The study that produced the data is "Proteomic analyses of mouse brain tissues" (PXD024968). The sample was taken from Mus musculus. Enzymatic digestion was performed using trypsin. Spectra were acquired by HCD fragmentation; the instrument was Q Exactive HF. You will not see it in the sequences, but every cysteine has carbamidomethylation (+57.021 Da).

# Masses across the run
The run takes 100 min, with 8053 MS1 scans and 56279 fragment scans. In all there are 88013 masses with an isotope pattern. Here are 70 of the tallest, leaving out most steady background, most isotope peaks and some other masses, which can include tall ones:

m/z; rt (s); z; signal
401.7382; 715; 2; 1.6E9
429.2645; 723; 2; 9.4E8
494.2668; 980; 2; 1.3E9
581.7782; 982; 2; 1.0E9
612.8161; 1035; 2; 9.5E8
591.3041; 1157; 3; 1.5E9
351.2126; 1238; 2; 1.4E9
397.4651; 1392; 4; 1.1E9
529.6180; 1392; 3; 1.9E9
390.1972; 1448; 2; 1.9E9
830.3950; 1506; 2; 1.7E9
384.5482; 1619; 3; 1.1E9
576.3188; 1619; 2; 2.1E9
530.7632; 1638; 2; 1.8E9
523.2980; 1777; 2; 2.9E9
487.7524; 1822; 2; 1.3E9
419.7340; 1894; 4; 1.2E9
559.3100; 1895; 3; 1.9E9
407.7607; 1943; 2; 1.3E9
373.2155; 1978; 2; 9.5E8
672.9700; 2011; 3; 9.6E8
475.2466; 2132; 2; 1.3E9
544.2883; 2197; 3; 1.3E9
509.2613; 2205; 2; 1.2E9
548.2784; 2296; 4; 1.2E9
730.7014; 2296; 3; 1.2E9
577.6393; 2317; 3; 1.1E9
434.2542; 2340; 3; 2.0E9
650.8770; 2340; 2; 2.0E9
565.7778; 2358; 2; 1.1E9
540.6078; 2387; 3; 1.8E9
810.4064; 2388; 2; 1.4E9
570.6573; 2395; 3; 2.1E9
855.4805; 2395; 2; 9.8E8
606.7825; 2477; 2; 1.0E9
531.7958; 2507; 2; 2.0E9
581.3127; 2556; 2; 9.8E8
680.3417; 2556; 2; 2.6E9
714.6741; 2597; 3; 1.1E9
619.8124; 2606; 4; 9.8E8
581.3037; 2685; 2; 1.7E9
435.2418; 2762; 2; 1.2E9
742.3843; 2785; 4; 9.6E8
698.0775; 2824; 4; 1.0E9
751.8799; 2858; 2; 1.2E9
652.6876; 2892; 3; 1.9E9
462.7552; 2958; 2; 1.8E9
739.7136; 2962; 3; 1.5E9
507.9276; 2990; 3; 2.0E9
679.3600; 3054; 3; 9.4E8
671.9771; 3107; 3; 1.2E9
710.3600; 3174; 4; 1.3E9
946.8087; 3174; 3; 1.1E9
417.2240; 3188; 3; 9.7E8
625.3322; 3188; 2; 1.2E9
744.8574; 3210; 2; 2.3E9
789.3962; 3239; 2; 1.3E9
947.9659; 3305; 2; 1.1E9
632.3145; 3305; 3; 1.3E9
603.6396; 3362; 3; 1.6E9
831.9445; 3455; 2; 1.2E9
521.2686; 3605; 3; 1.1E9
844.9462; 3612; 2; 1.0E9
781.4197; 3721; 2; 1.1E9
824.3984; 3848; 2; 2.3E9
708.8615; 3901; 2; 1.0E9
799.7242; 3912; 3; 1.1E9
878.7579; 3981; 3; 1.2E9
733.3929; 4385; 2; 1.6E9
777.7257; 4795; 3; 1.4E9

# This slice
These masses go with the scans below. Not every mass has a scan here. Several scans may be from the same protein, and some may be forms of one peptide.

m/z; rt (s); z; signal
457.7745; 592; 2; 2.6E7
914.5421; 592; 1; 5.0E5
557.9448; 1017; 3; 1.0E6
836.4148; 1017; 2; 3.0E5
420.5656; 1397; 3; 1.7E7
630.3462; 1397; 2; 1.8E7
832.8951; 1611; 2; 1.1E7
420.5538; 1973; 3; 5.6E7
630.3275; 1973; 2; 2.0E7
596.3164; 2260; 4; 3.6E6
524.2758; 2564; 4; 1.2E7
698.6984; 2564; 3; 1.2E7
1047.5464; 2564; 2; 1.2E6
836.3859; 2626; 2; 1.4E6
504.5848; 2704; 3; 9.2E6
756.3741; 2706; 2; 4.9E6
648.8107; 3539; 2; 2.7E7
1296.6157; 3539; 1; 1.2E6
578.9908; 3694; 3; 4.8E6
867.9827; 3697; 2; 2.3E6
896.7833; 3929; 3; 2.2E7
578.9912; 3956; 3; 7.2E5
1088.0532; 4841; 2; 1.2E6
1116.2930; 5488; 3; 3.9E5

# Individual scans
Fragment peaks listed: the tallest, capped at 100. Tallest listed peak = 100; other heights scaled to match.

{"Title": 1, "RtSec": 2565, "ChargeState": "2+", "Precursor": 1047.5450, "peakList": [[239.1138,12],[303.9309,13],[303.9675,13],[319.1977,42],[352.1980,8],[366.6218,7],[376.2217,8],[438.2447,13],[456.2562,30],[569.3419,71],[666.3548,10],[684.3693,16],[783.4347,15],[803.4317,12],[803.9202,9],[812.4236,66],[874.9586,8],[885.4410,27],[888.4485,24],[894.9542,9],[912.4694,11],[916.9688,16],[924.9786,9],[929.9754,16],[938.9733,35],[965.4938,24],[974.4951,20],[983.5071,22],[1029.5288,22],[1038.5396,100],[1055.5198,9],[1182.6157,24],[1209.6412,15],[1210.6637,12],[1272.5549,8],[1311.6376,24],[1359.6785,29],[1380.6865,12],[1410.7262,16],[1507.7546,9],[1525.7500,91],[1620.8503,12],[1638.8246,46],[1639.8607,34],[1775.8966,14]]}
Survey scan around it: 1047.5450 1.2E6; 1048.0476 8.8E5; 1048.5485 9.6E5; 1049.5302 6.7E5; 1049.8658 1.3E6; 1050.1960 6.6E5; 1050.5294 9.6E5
Ions assigned: 319.1977 y3 +TAK, 456.2562 y4 +H, 569.3419 y5 +L, 684.3693 y6 +D, 783.4347 y7 +V, 912.4694 y8 +E, 1209.6412 y11 +PTV, 1380.6865 y13 +GN, 812.4236 y15^2 +SR, 885.4410 b8, 1182.6157 b11 +PTV, 1311.6376 b12 +E, 1410.7262 b13 +V, 1525.7500 b14 +D, 1638.8246 b15 +L, 1775.8966 b16 +H, 888.4485 b16^2, 938.9733 b17^2 +T, 974.4951 b18^2 +A, 438.2447 y4-H2O, 666.3548 y6-H2O, 803.4317 y15-H2O^2, 803.9202 y15-NH3^2, 1507.7546 b14-H2O, 1620.8503 b15-H2O, 929.9754 b17-H2O^2, 965.4938 b18-H2O^2, 1038.5396 p-H2O^2, 239.1138 internal HT, 352.1980 internal LHT
ID: EILDSRGNPTVEVDLHTAK (high)

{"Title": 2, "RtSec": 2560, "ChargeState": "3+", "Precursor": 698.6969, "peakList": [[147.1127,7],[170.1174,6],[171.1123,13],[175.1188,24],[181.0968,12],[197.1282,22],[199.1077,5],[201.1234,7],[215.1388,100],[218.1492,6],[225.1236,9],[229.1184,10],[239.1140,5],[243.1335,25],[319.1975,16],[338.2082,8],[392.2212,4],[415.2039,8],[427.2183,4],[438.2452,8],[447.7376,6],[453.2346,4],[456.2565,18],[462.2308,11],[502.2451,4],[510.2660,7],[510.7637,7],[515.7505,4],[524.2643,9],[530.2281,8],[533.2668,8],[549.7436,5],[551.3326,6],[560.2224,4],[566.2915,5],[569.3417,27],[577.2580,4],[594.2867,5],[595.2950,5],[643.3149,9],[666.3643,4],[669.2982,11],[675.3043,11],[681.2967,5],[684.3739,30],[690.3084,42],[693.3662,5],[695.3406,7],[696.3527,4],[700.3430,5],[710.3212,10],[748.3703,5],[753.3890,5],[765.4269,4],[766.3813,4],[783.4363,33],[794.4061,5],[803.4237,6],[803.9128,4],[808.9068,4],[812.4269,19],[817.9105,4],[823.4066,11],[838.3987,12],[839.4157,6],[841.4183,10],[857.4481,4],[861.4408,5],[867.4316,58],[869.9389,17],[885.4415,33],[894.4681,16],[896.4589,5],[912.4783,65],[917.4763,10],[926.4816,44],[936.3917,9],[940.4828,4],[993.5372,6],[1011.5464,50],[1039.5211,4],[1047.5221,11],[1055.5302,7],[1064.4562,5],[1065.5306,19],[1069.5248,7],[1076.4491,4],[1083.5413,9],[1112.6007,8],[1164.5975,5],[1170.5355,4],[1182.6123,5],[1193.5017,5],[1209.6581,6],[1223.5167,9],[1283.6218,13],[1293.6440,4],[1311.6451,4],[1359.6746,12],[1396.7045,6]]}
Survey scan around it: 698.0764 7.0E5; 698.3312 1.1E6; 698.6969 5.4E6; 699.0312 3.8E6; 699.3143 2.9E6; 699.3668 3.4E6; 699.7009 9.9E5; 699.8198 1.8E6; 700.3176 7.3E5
Same neutral mass as scan 1, at another charge and at about the same time. Recurring here: that scan's y3, y4, y5, y6, y7, y8, y11 and y15^2.
Ions assigned: 147.1127 y1 +K, 218.1492 y2 +A, 319.1975 y3 +T, 456.2565 y4 +H, 569.3417 y5 +L, 684.3739 y6 +D, 783.4363 y7 +V, 392.2212 y7^2, 912.4783 y8 +E, 1011.5464 y9 +V, 1112.6007 y10 +T, 1209.6581 y11 +P, 812.4269 y15^2, 869.9389 y16^2 +D, 926.4816 y17^2 +L, 243.1335 b2 +EI, 885.4415 b8, 1083.5413 b10 +PT, 1182.6123 b11 +V, 1311.6451 b12 +E, 201.1234 y2-NH3, 438.2452 y4-H2O, 551.3326 y5-H2O, 765.4269 y7-H2O, 894.4681 y8-H2O, 447.7376 y8-H2O^2, 993.5372 y9-H2O, 803.4237 y15-H2O^2, 803.9128 y15-NH3^2, 917.4763 y17-H2O^2, 225.1236 b2-H2O, 338.2082 b3-H2O, 453.2346 b4-H2O, 753.3890 b7-H2O, 867.4316 b8-H2O, 1065.5306 b10-H2O, 533.2668 b10-H2O^2, 1164.5975 b11-H2O, 1293.6440 b12-H2O, 215.1388 a2, 857.4481 a8, 171.1123 internal PT-CO, 181.0968 internal PT-H2O, 199.1077 internal PT, 229.1184 internal LD, 239.1140 internal HT, 415.2039 internal SRGN, 427.2183 internal PTVE
ID: EILDSRGNPTVEVDLHTAK (high)

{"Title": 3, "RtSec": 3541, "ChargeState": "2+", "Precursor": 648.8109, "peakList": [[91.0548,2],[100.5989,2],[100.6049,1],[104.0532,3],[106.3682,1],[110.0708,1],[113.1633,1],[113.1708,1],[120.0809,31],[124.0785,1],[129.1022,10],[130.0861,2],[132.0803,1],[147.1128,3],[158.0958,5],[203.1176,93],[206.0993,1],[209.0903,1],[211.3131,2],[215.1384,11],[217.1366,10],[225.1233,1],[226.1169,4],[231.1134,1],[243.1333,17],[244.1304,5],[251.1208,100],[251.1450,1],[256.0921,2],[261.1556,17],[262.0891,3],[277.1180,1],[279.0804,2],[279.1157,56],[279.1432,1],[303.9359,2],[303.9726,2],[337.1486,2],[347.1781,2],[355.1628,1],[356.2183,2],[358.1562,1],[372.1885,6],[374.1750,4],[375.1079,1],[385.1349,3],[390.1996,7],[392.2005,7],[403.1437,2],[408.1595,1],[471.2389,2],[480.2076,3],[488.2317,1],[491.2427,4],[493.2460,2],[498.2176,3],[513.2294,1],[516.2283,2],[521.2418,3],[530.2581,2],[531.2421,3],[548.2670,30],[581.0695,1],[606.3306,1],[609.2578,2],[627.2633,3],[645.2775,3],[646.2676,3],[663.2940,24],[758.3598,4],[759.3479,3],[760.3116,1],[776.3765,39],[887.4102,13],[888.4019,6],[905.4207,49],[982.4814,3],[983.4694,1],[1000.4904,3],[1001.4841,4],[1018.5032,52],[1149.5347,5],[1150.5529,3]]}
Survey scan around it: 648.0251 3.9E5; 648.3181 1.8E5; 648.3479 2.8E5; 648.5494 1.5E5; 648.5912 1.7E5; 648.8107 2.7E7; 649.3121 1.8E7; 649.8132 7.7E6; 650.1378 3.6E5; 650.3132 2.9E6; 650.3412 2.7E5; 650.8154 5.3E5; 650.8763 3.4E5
Ions assigned: 147.1128 y1 +K, 261.1556 y2 +N, 390.1996 y3 +E, 491.2427 y4 +T, 548.2670 y5 +G, 663.2940 y6 +D, 776.3765 y7 +L, 905.4207 y8 +E, 1018.5032 y9 +I, 1149.5347 y10 +M, 279.1157 b2 +FM, 392.2005 b3 +I, 521.2418 b4 +E, 129.1022 y1-H2O, 130.0861 y1-NH3, 244.1304 y2-NH3, 372.1885 y3-H2O, 530.2581 y5-H2O, 531.2421 y5-NH3, 645.2775 y6-H2O, 646.2676 y6-NH3, 758.3598 y7-H2O, 759.3479 y7-NH3, 887.4102 y8-H2O, 888.4019 y8-NH3, 1000.4904 y9-H2O, 1001.4841 y9-NH3, 251.1208 a2, 493.2460 a4, 215.1384 internal IE-CO, 225.1233 internal IE-H2O, 243.1333 internal IE, 356.2183 internal IEL, 374.1750 internal MIE, 403.1437 internal DGTE, 104.0532 imm(M), 120.0809 imm(F)
ID: FMIELDGTENK (high)

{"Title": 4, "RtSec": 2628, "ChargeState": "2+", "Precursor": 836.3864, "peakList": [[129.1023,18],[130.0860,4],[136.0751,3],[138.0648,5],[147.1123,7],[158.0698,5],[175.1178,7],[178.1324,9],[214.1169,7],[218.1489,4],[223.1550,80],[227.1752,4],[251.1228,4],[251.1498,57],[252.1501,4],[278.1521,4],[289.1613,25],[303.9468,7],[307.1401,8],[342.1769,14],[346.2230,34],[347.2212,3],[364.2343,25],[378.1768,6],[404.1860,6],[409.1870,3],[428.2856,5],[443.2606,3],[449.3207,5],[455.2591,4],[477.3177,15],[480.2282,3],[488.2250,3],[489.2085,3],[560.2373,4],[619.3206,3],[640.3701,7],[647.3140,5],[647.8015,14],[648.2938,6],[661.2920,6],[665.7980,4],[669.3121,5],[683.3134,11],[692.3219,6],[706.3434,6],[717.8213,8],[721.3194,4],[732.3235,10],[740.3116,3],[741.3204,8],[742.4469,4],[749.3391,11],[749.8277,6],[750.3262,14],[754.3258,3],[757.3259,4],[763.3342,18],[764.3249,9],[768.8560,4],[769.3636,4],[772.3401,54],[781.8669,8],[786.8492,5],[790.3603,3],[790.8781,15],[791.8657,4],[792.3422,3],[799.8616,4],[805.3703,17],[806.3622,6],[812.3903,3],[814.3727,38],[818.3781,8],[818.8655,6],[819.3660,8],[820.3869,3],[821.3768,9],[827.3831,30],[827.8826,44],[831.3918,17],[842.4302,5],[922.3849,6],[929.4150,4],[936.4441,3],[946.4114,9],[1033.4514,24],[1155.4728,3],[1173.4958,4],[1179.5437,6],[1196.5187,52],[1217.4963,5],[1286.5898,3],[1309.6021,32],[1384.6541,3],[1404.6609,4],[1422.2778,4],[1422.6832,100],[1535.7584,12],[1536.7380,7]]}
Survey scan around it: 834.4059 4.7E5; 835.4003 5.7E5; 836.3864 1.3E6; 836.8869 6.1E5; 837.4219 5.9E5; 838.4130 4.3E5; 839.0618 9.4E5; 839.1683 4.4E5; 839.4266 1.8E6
Ions assigned: 147.1123 y1 +K, 307.1401 y2 +C, 378.1768 y3 +A, 619.3206 y5 +LQ, 706.3434 y6 +S, 1217.4963 y11, 665.7980 y12^2 +I, 786.8492 y14^2 +NQ, 214.1169 b2 +VN, 342.1769 b3 +Q, 455.2591 b4 +I, 129.1023 y1-H2O, 130.0860 y1-NH3, 488.2250 y4-H2O, 489.2085 y4-NH3, 721.3194 y13-NH3^2, 827.3831 p-H2O^2, 827.8826 p-NH3^2
ID: VNQIGSVTESLQACK + a calcium ion in place of two protons (+37.947 Da) (site open) (very low); else VNQIGSVTESIQACK and a calcium ion in place of two protons (+37.947 Da), position not fixed by the fragments (very low)
The sequence fits with Ile and with Leu.

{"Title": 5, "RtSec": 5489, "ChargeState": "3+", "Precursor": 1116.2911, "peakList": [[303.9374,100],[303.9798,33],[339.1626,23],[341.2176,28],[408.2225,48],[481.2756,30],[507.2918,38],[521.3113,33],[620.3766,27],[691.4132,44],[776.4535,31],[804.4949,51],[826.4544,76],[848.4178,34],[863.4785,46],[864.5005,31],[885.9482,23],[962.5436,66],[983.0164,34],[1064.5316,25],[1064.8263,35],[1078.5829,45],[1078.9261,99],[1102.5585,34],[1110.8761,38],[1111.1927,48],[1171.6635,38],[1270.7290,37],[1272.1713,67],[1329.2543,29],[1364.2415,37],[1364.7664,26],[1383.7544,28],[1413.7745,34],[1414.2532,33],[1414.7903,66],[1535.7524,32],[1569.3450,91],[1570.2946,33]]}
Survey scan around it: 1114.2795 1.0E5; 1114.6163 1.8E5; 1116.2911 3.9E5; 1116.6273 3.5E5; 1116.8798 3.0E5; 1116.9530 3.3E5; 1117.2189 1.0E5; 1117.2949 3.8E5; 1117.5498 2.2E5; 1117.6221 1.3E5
Ions assigned: 826.4544 y7, 1171.6635 y10 +FVV, 1270.7290 y11 +V, 1272.1713 y24^2, 1364.2415 y26^2 +AI, 1413.7745 y27^2 +V, 521.3113 b5, 620.3766 b6 +V, 691.4132 b7 +A, 804.4949 b8 +I, 1364.7664 b13, 408.2225 internal PPNV, 481.2756 internal PNVVA, 507.2918 internal PPNVV
ID: LPPNVVAIPDVVQAATGADILVFVVPHQFIGK plus a sodium ion in place of a proton (+21.982 Da), site not determined (low)

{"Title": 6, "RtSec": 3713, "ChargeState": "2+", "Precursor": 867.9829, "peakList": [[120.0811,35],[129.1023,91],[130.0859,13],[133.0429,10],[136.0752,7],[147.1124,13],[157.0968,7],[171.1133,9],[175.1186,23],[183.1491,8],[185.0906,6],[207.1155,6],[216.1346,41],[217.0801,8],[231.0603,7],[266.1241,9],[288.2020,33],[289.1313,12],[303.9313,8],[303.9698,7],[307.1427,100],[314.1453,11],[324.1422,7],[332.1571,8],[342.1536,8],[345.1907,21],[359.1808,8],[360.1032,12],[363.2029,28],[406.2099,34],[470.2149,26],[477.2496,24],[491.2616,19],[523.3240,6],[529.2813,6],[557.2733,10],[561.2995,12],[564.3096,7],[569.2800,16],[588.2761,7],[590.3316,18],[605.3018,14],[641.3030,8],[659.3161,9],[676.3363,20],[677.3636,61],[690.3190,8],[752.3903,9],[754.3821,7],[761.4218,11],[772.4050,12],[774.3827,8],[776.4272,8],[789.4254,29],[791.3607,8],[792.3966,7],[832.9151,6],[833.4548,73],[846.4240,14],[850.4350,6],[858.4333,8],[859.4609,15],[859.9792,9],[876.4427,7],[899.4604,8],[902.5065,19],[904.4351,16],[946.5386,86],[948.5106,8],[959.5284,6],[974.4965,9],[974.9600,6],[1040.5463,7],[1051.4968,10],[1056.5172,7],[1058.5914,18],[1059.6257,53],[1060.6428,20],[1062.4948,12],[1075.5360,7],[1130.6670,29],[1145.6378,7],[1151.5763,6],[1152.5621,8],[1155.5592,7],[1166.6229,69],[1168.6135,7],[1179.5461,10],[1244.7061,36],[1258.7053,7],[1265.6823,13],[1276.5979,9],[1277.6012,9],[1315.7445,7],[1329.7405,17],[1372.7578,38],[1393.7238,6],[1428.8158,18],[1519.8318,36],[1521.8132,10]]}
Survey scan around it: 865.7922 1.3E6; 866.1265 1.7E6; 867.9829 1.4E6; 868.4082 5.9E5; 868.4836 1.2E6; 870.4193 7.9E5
Ions assigned: 147.1124 y1 +K, 307.1427 y2 +C, 406.2099 y3 +V, 477.2496 y4 +A, 590.3316 y5 +L, 677.3636 y6 +S, 776.4272 y7 +V, 833.4548 y8 +G, 946.5386 y9 +L, 1059.6257 y10 +I, 1130.6670 y11 +A, 1244.7061 y12 +N, 1315.7445 y13 +A, 1372.7578 y14 +G, 1519.8318 y15 +F, 216.1346 b2 +SK, 363.2029 b3 +F, 491.2616 b5 +GA, 605.3018 b6 +N, 676.3363 b7 +A, 789.4254 b8 +I, 902.5065 b9 +L, 959.5284 b10 +G, 1058.5914 b11 +V, 1145.6378 b12 +S, 1258.7053 b13 +L, 1329.7405 b14 +A, 1428.8158 b15 +V, 129.1023 y1-H2O, 130.0859 y1-NH3, 289.1313 y2-H2O, 345.1907 b3-H2O, 588.2761 b6-NH3, 659.3161 b7-NH3, 772.4050 b8-NH3, 564.3096 b12-H2O^2, 859.4609 p-NH3^2, 157.0968 internal GV, 171.1133 internal LG, 314.1453 internal GANA, 120.0811 imm(F), 133.0429 imm(C(cam))
ID: SKFGANAILGVSLAVCK (high)

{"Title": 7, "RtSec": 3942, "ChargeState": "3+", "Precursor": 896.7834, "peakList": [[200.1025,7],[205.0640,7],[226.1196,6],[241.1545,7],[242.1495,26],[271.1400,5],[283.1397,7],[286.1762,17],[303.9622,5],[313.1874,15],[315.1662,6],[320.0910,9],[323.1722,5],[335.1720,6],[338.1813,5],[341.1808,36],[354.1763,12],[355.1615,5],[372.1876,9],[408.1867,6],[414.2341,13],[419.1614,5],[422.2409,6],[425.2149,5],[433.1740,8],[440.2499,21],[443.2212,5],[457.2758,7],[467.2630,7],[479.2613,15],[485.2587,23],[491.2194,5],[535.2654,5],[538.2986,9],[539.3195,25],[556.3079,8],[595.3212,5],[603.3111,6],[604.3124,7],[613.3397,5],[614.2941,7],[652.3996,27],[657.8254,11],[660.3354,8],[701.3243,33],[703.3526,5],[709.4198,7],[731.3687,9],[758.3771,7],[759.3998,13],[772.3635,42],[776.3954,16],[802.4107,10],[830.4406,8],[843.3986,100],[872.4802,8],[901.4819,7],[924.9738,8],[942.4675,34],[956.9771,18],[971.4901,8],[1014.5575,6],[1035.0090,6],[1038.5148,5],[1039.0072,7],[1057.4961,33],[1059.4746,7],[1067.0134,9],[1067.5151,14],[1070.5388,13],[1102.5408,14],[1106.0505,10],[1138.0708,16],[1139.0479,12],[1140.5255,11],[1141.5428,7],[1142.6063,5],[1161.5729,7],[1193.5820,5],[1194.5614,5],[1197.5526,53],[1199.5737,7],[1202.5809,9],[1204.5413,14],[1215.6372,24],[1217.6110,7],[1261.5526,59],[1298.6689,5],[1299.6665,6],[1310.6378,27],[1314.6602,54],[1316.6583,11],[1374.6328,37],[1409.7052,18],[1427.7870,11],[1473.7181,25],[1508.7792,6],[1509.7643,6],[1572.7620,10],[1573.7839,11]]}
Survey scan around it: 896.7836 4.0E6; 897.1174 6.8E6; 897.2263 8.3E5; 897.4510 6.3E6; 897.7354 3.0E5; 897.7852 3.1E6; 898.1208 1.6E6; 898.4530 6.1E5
Ions assigned: 338.1813 y2 +YR, 614.2941 y4 +EF, 701.3243 y5 +S, 772.3635 y6 +A, 843.3986 y7 +A, 942.4675 y8 +V, 1057.4961 y9 +D, 1204.5413 y10 +M[Oxidation], 1261.5526 y11 +G, 1374.6328 y12 +I, 1473.7181 y13 +V, 1572.7620 y14 +V, 956.9771 y17^2 +PDK, 1038.5148 y18^2 +Y, 1067.0134 y19^2 +G, 1138.0708 y21^2 +AA, 286.1762 b3 +TAI, 414.2341 b4 +Q, 556.3079 b6 +AA, 776.3954 b8 +GY, 1215.6372 b12, 1427.7870 b14 +VI, 1102.5408 b22^2, 1140.5255 y10-CH4SO, 1197.5526 y11-CH4SO, 1310.6378 y12-CH4SO, 1409.7052 y13-CH4SO, 1508.7792 y14-CH4SO, 924.9738 y17-CH4SO^2, 1106.0505 y21-CH4SO^2, 1193.5820 y22-NH3^2, 467.2630 b5-H2O, 538.2986 b6-H2O, 595.3212 b7-H2O, 758.3771 b8-H2O, 200.1025 internal QA, 205.0640 internal GM[Oxidation], 242.1495 internal IQ, 271.1400 internal QAA, 313.1874 internal AIQ, 320.0910 internal GM[Oxidation]D, 341.1808 internal PDK, 419.1614 internal GM[Oxidation]DV, 433.1740 internal GYPD, 440.2499 internal PDKV, 539.3195 internal PDKVV, 652.3996 internal PDKVVI, 1039.0072 y18^2 M+1, 1067.5151 y19^2 M+1
ID: TAIQAAGYPDKVVIGM[Oxidation]DVAASEFYR (high)

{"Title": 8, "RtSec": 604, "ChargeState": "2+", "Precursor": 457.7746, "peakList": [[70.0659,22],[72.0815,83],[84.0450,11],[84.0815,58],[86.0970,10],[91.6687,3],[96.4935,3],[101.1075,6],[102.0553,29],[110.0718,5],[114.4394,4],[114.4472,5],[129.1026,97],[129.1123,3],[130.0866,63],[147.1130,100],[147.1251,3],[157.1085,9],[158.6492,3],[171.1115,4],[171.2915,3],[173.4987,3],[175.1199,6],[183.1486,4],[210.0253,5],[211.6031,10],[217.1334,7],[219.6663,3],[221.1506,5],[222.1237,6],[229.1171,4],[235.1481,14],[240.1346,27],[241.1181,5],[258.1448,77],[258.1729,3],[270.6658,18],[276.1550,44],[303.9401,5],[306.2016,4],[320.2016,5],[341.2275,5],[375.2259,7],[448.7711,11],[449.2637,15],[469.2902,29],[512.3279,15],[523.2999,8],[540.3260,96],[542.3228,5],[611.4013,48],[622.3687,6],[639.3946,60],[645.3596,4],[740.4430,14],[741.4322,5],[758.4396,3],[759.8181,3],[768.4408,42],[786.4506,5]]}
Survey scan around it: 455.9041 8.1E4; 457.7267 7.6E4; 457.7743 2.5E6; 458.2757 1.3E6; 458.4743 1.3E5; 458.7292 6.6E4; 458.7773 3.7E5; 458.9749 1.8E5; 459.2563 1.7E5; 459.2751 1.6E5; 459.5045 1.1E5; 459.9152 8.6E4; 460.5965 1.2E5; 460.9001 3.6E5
Ions assigned: 147.1130 y1 +K, 276.1550 y2 +E, 375.2259 y3 +V, 645.3596 y6 +AQA, 758.4396 y7 +I, 341.2275 b3 +RIA, 469.2902 b4 +Q, 235.1481 b4^2, 540.3260 b5 +A, 270.6658 b5^2, 639.3946 b6 +V, 320.2016 b6^2, 768.4408 b7 +E, 129.1026 y1-H2O, 130.0866 y1-NH3, 258.1448 y2-H2O, 740.4430 y7-H2O, 523.2999 b5-NH3, 622.3687 b6-NH3, 129.1123 a1, 512.3279 a5, 611.4013 a6, 448.7711 p-H2O^2, 449.2637 p-NH3^2, 171.1115 internal AV, 229.1171 internal VE, 72.0815 imm(V), 84.0450 imm(E-H2O), 84.0815 imm(K-NH3), 86.0970 imm(L/I), 101.1075 imm(K), 102.0553 imm(E)
ID: RIAQAVEK (high)

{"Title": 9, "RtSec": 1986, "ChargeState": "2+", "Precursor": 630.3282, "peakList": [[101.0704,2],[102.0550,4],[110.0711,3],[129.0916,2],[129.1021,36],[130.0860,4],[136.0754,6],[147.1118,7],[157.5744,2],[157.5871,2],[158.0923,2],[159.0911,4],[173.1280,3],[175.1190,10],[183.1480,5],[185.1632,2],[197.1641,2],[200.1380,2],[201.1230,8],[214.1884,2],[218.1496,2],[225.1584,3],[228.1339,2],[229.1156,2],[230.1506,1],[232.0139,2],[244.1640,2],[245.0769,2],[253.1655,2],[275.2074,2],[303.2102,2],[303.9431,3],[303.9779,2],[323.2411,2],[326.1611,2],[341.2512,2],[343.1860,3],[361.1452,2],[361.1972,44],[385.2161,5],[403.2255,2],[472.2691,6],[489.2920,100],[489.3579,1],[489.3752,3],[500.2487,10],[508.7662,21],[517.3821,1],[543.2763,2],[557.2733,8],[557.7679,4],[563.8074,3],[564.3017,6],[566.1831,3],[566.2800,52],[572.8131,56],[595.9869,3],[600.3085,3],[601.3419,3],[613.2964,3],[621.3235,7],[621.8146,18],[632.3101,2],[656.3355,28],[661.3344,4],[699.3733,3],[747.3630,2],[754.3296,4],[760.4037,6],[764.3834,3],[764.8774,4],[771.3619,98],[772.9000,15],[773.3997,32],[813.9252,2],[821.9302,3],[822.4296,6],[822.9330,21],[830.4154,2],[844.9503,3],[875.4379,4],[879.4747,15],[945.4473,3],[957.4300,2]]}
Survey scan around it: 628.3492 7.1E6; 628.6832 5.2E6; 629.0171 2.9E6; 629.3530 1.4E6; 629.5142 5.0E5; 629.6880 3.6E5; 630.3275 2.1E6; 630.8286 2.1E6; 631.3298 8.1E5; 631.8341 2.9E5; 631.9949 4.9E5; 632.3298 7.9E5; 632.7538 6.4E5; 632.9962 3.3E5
Ions assigned: 147.1118 y1 +K, 303.2102 y2 +R, 489.2920 y3 +W, 661.3344 y5 +GD, 760.4037 y6 +V, 875.4379 y7 +D, 572.8131 y9^2 +LR, 229.1156 b2 +DL, 385.2161 b3 +R, 500.2487 b4 +D, 656.3355 b6 +VG, 771.3619 b7 +D, 957.4300 b8 +W, 557.2733 b9^2 +R, 129.1021 y1-H2O, 130.0860 y1-NH3, 472.2691 y3-NH3, 563.8074 y9-H2O^2, 564.3017 y9-NH3^2, 754.3296 b7-NH3, 201.1230 a2, 621.3235 p-H2O^2, 621.8146 p-NH3^2, 343.1860 internal WR, 159.0911 imm(W)
ID: DLRDVGDWRK (high)

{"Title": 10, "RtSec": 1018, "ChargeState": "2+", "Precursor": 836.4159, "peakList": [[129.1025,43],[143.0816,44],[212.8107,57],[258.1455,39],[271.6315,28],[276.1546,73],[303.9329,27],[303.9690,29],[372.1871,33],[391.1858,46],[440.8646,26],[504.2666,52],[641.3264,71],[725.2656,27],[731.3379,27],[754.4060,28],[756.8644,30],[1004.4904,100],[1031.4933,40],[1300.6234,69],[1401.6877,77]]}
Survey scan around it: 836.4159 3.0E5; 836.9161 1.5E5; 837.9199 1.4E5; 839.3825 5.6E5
Ions assigned: 276.1546 y2 +EK, 391.1858 y3 +D, 504.2666 y4 +L, 641.3264 y5 +H, 754.4060 y6 +I, 1300.6234 y11, 1401.6877 y12 +T, 143.0816 b2 +AA, 372.1871 b4 +QT, 1031.4933 b10, 129.1025 y1-H2O, 258.1455 y2-H2O, 756.8644 y13-NH3^2
ID: AAQTSDSEKIHLDEK (high)

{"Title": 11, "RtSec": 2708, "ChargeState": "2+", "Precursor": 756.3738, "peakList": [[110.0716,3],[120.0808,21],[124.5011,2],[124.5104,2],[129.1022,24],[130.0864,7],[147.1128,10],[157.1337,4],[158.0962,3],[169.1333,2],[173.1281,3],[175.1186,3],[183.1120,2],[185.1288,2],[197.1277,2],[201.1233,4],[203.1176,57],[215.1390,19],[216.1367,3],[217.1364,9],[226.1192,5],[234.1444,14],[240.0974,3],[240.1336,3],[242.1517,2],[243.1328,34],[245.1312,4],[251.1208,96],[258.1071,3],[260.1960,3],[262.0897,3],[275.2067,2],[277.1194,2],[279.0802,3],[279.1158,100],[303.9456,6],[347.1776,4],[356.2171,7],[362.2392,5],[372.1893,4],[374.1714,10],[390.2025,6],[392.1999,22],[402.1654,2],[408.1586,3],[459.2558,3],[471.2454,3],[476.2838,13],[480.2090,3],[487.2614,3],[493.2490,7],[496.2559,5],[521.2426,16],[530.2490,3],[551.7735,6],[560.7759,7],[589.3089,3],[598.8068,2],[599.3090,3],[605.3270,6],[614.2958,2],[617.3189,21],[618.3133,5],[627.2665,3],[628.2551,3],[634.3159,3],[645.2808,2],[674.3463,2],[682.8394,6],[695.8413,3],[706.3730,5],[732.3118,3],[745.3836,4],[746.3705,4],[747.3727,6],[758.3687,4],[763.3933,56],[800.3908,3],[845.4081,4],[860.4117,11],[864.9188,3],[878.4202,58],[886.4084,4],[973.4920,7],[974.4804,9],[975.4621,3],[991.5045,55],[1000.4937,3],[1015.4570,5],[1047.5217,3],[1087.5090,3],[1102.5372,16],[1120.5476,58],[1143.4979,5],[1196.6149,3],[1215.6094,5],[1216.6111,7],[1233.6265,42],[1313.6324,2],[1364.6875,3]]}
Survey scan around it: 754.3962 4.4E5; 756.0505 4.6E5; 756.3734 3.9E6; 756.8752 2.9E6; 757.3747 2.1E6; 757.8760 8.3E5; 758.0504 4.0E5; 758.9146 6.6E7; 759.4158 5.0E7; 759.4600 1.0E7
Relative to scan 3, this peptide measures about 215.13 Da heavier. Recurring here: scan 3's b2, b3, b4 and y1. Moved by the same mass: that scan's y2 to 476.2838 (y4 here), y3 to 605.3270 (y5 here), y4 to 706.3730 (y6 here), y5 to 763.3933 (y7 here), y6 to 878.4202 (y8 here).
Ions assigned: 147.1128 y1 +K, 234.1444 y2 +S, 362.2392 y3 +K, 476.2838 y4 +N, 605.3270 y5 +E, 706.3730 y6 +T, 763.3933 y7 +G, 878.4202 y8 +D, 991.5045 y9 +L, 496.2559 y9^2, 1120.5476 y10 +E, 560.7759 y10^2, 1233.6265 y11 +I, 617.3189 y11^2, 682.8394 y12^2 +M, 279.1158 b2 +FM, 392.1999 b3 +I, 521.2426 b4 +E, 129.1022 y1-H2O, 130.0864 y1-NH3, 216.1367 y2-H2O, 459.2558 y4-NH3, 745.3836 y7-H2O, 746.3705 y7-NH3, 860.4117 y8-H2O, 973.4920 y9-H2O, 974.4804 y9-NH3, 1102.5372 y10-H2O, 551.7735 y10-H2O^2, 1215.6094 y11-H2O, 1216.6111 y11-NH3, 251.1208 a2, 493.2490 a4, 747.3727 p-H2O^2, 215.1390 internal IE-CO, 217.1364 internal MI-CO, 243.1328 internal IE, 245.1312 internal MI, 356.2171 internal IEL, 372.1893 internal ENK, 374.1714 internal MIE, 471.2454 internal IELD, 487.2614 internal MIEL, 120.0808 imm(F)
ID: FMIELDGTENKSK (high)

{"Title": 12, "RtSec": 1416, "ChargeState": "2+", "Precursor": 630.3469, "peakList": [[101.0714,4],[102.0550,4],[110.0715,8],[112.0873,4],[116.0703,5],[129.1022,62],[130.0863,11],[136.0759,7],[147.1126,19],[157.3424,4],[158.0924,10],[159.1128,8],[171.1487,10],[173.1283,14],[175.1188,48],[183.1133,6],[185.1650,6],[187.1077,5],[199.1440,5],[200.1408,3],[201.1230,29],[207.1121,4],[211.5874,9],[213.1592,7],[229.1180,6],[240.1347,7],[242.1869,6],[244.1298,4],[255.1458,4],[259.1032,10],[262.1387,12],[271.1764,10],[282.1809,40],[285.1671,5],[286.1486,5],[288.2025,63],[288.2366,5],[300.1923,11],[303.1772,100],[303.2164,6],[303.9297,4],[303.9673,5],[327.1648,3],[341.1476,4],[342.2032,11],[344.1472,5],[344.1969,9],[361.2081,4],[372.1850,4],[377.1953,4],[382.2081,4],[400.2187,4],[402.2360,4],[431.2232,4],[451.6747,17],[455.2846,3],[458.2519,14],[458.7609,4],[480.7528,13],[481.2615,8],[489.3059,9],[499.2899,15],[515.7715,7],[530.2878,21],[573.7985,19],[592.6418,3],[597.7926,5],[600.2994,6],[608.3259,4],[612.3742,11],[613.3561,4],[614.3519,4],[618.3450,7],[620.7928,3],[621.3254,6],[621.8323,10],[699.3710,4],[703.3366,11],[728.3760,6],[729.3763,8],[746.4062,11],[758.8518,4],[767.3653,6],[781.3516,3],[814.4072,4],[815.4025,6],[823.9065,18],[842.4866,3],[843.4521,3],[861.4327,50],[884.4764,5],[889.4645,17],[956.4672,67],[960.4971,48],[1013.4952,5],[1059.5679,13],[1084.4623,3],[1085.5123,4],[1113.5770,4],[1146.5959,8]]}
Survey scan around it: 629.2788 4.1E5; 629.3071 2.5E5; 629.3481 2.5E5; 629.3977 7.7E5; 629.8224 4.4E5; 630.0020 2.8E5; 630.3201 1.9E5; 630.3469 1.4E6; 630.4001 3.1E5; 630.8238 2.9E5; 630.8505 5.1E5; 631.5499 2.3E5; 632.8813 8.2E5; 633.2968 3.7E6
Ions assigned: 147.1126 y1 +K, 262.1387 y2 +D, 361.2081 y3 +V, 489.3059 y4 +K, 618.3450 y5 +E, 746.4062 y6 +Q, 861.4327 y7 +D, 431.2232 y7^2, 960.4971 y8 +V, 480.7528 y8^2, 1059.5679 y9 +V, 530.2878 y9^2, 1146.5959 y10 +S, 573.7985 y10^2, 201.1230 b2 +LS, 300.1923 b3 +V, 1113.5770 b10, 129.1022 y1-H2O, 130.0863 y1-NH3, 244.1298 y2-H2O, 729.3763 y6-NH3, 183.1133 b2-H2O, 282.1809 b3-H2O, 173.1283 a2, 621.8323 p-NH3^2, 101.0714 imm(Q), 102.0550 imm(E)
ID: LSVVDQEKVDK (high)

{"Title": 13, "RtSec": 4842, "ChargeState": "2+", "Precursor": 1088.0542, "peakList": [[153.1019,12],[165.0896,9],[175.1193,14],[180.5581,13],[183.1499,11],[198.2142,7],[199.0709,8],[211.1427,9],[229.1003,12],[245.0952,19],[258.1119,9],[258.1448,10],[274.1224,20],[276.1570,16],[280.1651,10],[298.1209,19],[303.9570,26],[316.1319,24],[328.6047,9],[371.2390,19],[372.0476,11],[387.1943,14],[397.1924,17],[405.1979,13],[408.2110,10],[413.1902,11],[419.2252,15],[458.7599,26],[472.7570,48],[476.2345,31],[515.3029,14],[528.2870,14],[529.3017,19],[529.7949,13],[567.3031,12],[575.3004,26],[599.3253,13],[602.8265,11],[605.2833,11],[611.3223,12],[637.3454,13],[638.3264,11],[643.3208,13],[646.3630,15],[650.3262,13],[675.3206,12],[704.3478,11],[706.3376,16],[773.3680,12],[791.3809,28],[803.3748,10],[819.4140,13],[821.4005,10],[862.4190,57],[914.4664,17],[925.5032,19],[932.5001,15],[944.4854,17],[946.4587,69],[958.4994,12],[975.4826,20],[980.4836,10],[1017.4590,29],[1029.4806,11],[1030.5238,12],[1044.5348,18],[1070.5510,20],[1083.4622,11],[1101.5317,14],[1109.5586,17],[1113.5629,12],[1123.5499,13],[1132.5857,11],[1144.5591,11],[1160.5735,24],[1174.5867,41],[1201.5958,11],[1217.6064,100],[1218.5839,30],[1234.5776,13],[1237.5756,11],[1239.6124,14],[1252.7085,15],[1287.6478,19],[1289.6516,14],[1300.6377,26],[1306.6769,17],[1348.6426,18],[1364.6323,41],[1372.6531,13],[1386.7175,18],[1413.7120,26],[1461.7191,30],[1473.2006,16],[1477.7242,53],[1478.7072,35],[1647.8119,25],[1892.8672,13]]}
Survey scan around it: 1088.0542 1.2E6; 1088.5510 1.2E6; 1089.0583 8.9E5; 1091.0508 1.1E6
Ions assigned: 276.1570 y2 +EK, 405.1979 y3 +E, 476.2345 y4 +A, 575.3004 y5 +V, 704.3478 y6 +E, 791.3809 y7 +S, 862.4190 y8 +A, 975.4826 y9 +I, 1160.5735 y11 +AN, 1217.6064 y12 +G, 1364.6323 y13 +M[Oxidation], 1477.7242 y14 +L, 946.4587 y18^2, 599.3253 b6, 958.4994 b9 +VLM[Oxidation], 258.1448 y2-H2O, 387.1943 y3-H2O, 773.3680 y7-H2O, 1300.6377 y13-CH4SO, 914.4664 y18-CH4SO^2, 153.1019 b2-H2O, 298.1209 internal PMS-H2O, 316.1319 internal PMS, 528.2870 internal PMSVL, 675.3206 internal PMSVLM[Oxidation]
ID: LGIPMSVLM[Oxidation]GANIASEVAEEK (low); else LGIPM[Oxidation]SVLMGANIASEVAEEK (low)
The fragments leave the site open.

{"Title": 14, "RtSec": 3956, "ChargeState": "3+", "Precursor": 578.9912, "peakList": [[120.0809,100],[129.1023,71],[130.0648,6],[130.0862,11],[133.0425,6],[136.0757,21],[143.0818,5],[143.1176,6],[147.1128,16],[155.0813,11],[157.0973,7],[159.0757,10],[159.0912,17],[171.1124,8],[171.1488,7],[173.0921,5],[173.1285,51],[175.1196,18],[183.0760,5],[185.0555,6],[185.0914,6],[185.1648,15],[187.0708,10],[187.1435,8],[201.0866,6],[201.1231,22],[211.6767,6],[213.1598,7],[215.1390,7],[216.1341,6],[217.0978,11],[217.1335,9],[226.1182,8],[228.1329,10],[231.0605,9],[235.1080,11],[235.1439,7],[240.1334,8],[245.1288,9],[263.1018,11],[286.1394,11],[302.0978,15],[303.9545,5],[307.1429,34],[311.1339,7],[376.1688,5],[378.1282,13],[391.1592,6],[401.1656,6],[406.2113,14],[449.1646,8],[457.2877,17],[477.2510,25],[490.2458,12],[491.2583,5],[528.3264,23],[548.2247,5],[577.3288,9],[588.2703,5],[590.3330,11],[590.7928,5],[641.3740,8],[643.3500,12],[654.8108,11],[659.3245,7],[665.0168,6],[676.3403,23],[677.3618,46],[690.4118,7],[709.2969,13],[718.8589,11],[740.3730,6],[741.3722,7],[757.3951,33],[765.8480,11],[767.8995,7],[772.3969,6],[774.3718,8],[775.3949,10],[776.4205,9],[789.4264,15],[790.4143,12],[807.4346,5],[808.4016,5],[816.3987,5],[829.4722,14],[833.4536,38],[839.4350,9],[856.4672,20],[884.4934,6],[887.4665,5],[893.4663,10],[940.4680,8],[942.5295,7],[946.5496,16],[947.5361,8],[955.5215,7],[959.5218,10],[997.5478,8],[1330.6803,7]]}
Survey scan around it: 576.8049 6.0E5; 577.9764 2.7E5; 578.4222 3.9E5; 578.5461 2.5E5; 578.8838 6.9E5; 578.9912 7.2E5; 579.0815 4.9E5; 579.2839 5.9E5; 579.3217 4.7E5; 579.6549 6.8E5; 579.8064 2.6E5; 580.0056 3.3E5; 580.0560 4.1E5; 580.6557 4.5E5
Same neutral mass as scan 6, in a different charge state, but 4 min later. Shared peaks include that scan's y1, y2, y3, y4, y5, y6, y8 and y9.
Ions assigned: 147.1128 y1 +K, 307.1429 y2 +C, 406.2113 y3 +V, 477.2510 y4 +A, 590.3330 y5 +L, 677.3618 y6 +S, 833.4536 y8 +GV, 946.5496 y9 +L, 216.1341 b2 +SK, 491.2583 b5 +FGA, 676.3403 b7 +NA, 789.4264 b8 +I, 959.5218 b10 +LG, 129.1023 y1-H2O, 130.0862 y1-NH3, 588.2703 b6-NH3, 772.3969 b8-NH3, 884.4934 b9-H2O, 120.0809 imm(F), 133.0425 imm(C(cam))
ID: SKFGANAILGVSLAVCK (high)

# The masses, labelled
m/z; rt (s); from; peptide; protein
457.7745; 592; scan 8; RIAQAVEK; Eno3
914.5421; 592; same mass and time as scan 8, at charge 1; RIAQAVEK; Eno3
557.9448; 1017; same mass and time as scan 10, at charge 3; AAQTSDSEKIHLDEK; Taldo1
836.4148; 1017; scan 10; AAQTSDSEKIHLDEK; Taldo1
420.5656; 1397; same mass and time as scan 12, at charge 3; LSVVDQEKVDK; Eno3
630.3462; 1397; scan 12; LSVVDQEKVDK; Eno3
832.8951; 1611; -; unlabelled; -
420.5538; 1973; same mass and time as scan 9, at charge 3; DLRDVGDWRK; Tnni2
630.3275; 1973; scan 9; DLRDVGDWRK; Tnni2
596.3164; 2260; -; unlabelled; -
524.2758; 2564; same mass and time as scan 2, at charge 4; EILDSRGNPTVEVDLHTAK; Eno3
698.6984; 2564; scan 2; EILDSRGNPTVEVDLHTAK; Eno3
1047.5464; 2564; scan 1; EILDSRGNPTVEVDLHTAK; Eno3
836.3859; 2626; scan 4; VNQIGSVTESLQACK with a calcium ion in place of two protons (+37.947 Da); the site is not settled (only a guess); Eno3 (or a close relative), if the peptide is right
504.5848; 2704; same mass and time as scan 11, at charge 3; FMIELDGTENKSK; Eno3
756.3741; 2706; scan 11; FMIELDGTENKSK; Eno3
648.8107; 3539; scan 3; FMIELDGTENK; Eno3
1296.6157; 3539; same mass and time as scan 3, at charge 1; FMIELDGTENK; Eno3
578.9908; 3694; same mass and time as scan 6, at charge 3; SKFGANAILGVSLAVCK; Eno3 (or a close relative)
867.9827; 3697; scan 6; SKFGANAILGVSLAVCK; Eno3 (or a close relative)
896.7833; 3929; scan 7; TAIQAAGYPDKVVIGM[Oxidation]DVAASEFYR; Eno3
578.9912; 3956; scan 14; SKFGANAILGVSLAVCK; Eno3 (or a close relative)
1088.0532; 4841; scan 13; LGIPMSVLM[Oxidation]GANIASEVAEEK (site uncertain); Gpd1
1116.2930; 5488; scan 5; LPPNVVAIPDVVQAATGADILVFVVPHQFIGK plus a sodium ion in place of a proton (+21.982 Da), site not determined (only a guess); Gpd1, if the peptide is right

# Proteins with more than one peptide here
- Scans 1, 2, 3, 6, 7, 8, 11, 12 and 14: 7 peptides of Beta-enolase (Eno3, P21550). These scans cover residues 10-28, 82-120, 229-253 and 327-334 of its 434 residues. 1 of the peptides could also come from a close relative. Scan 4 may belong here too.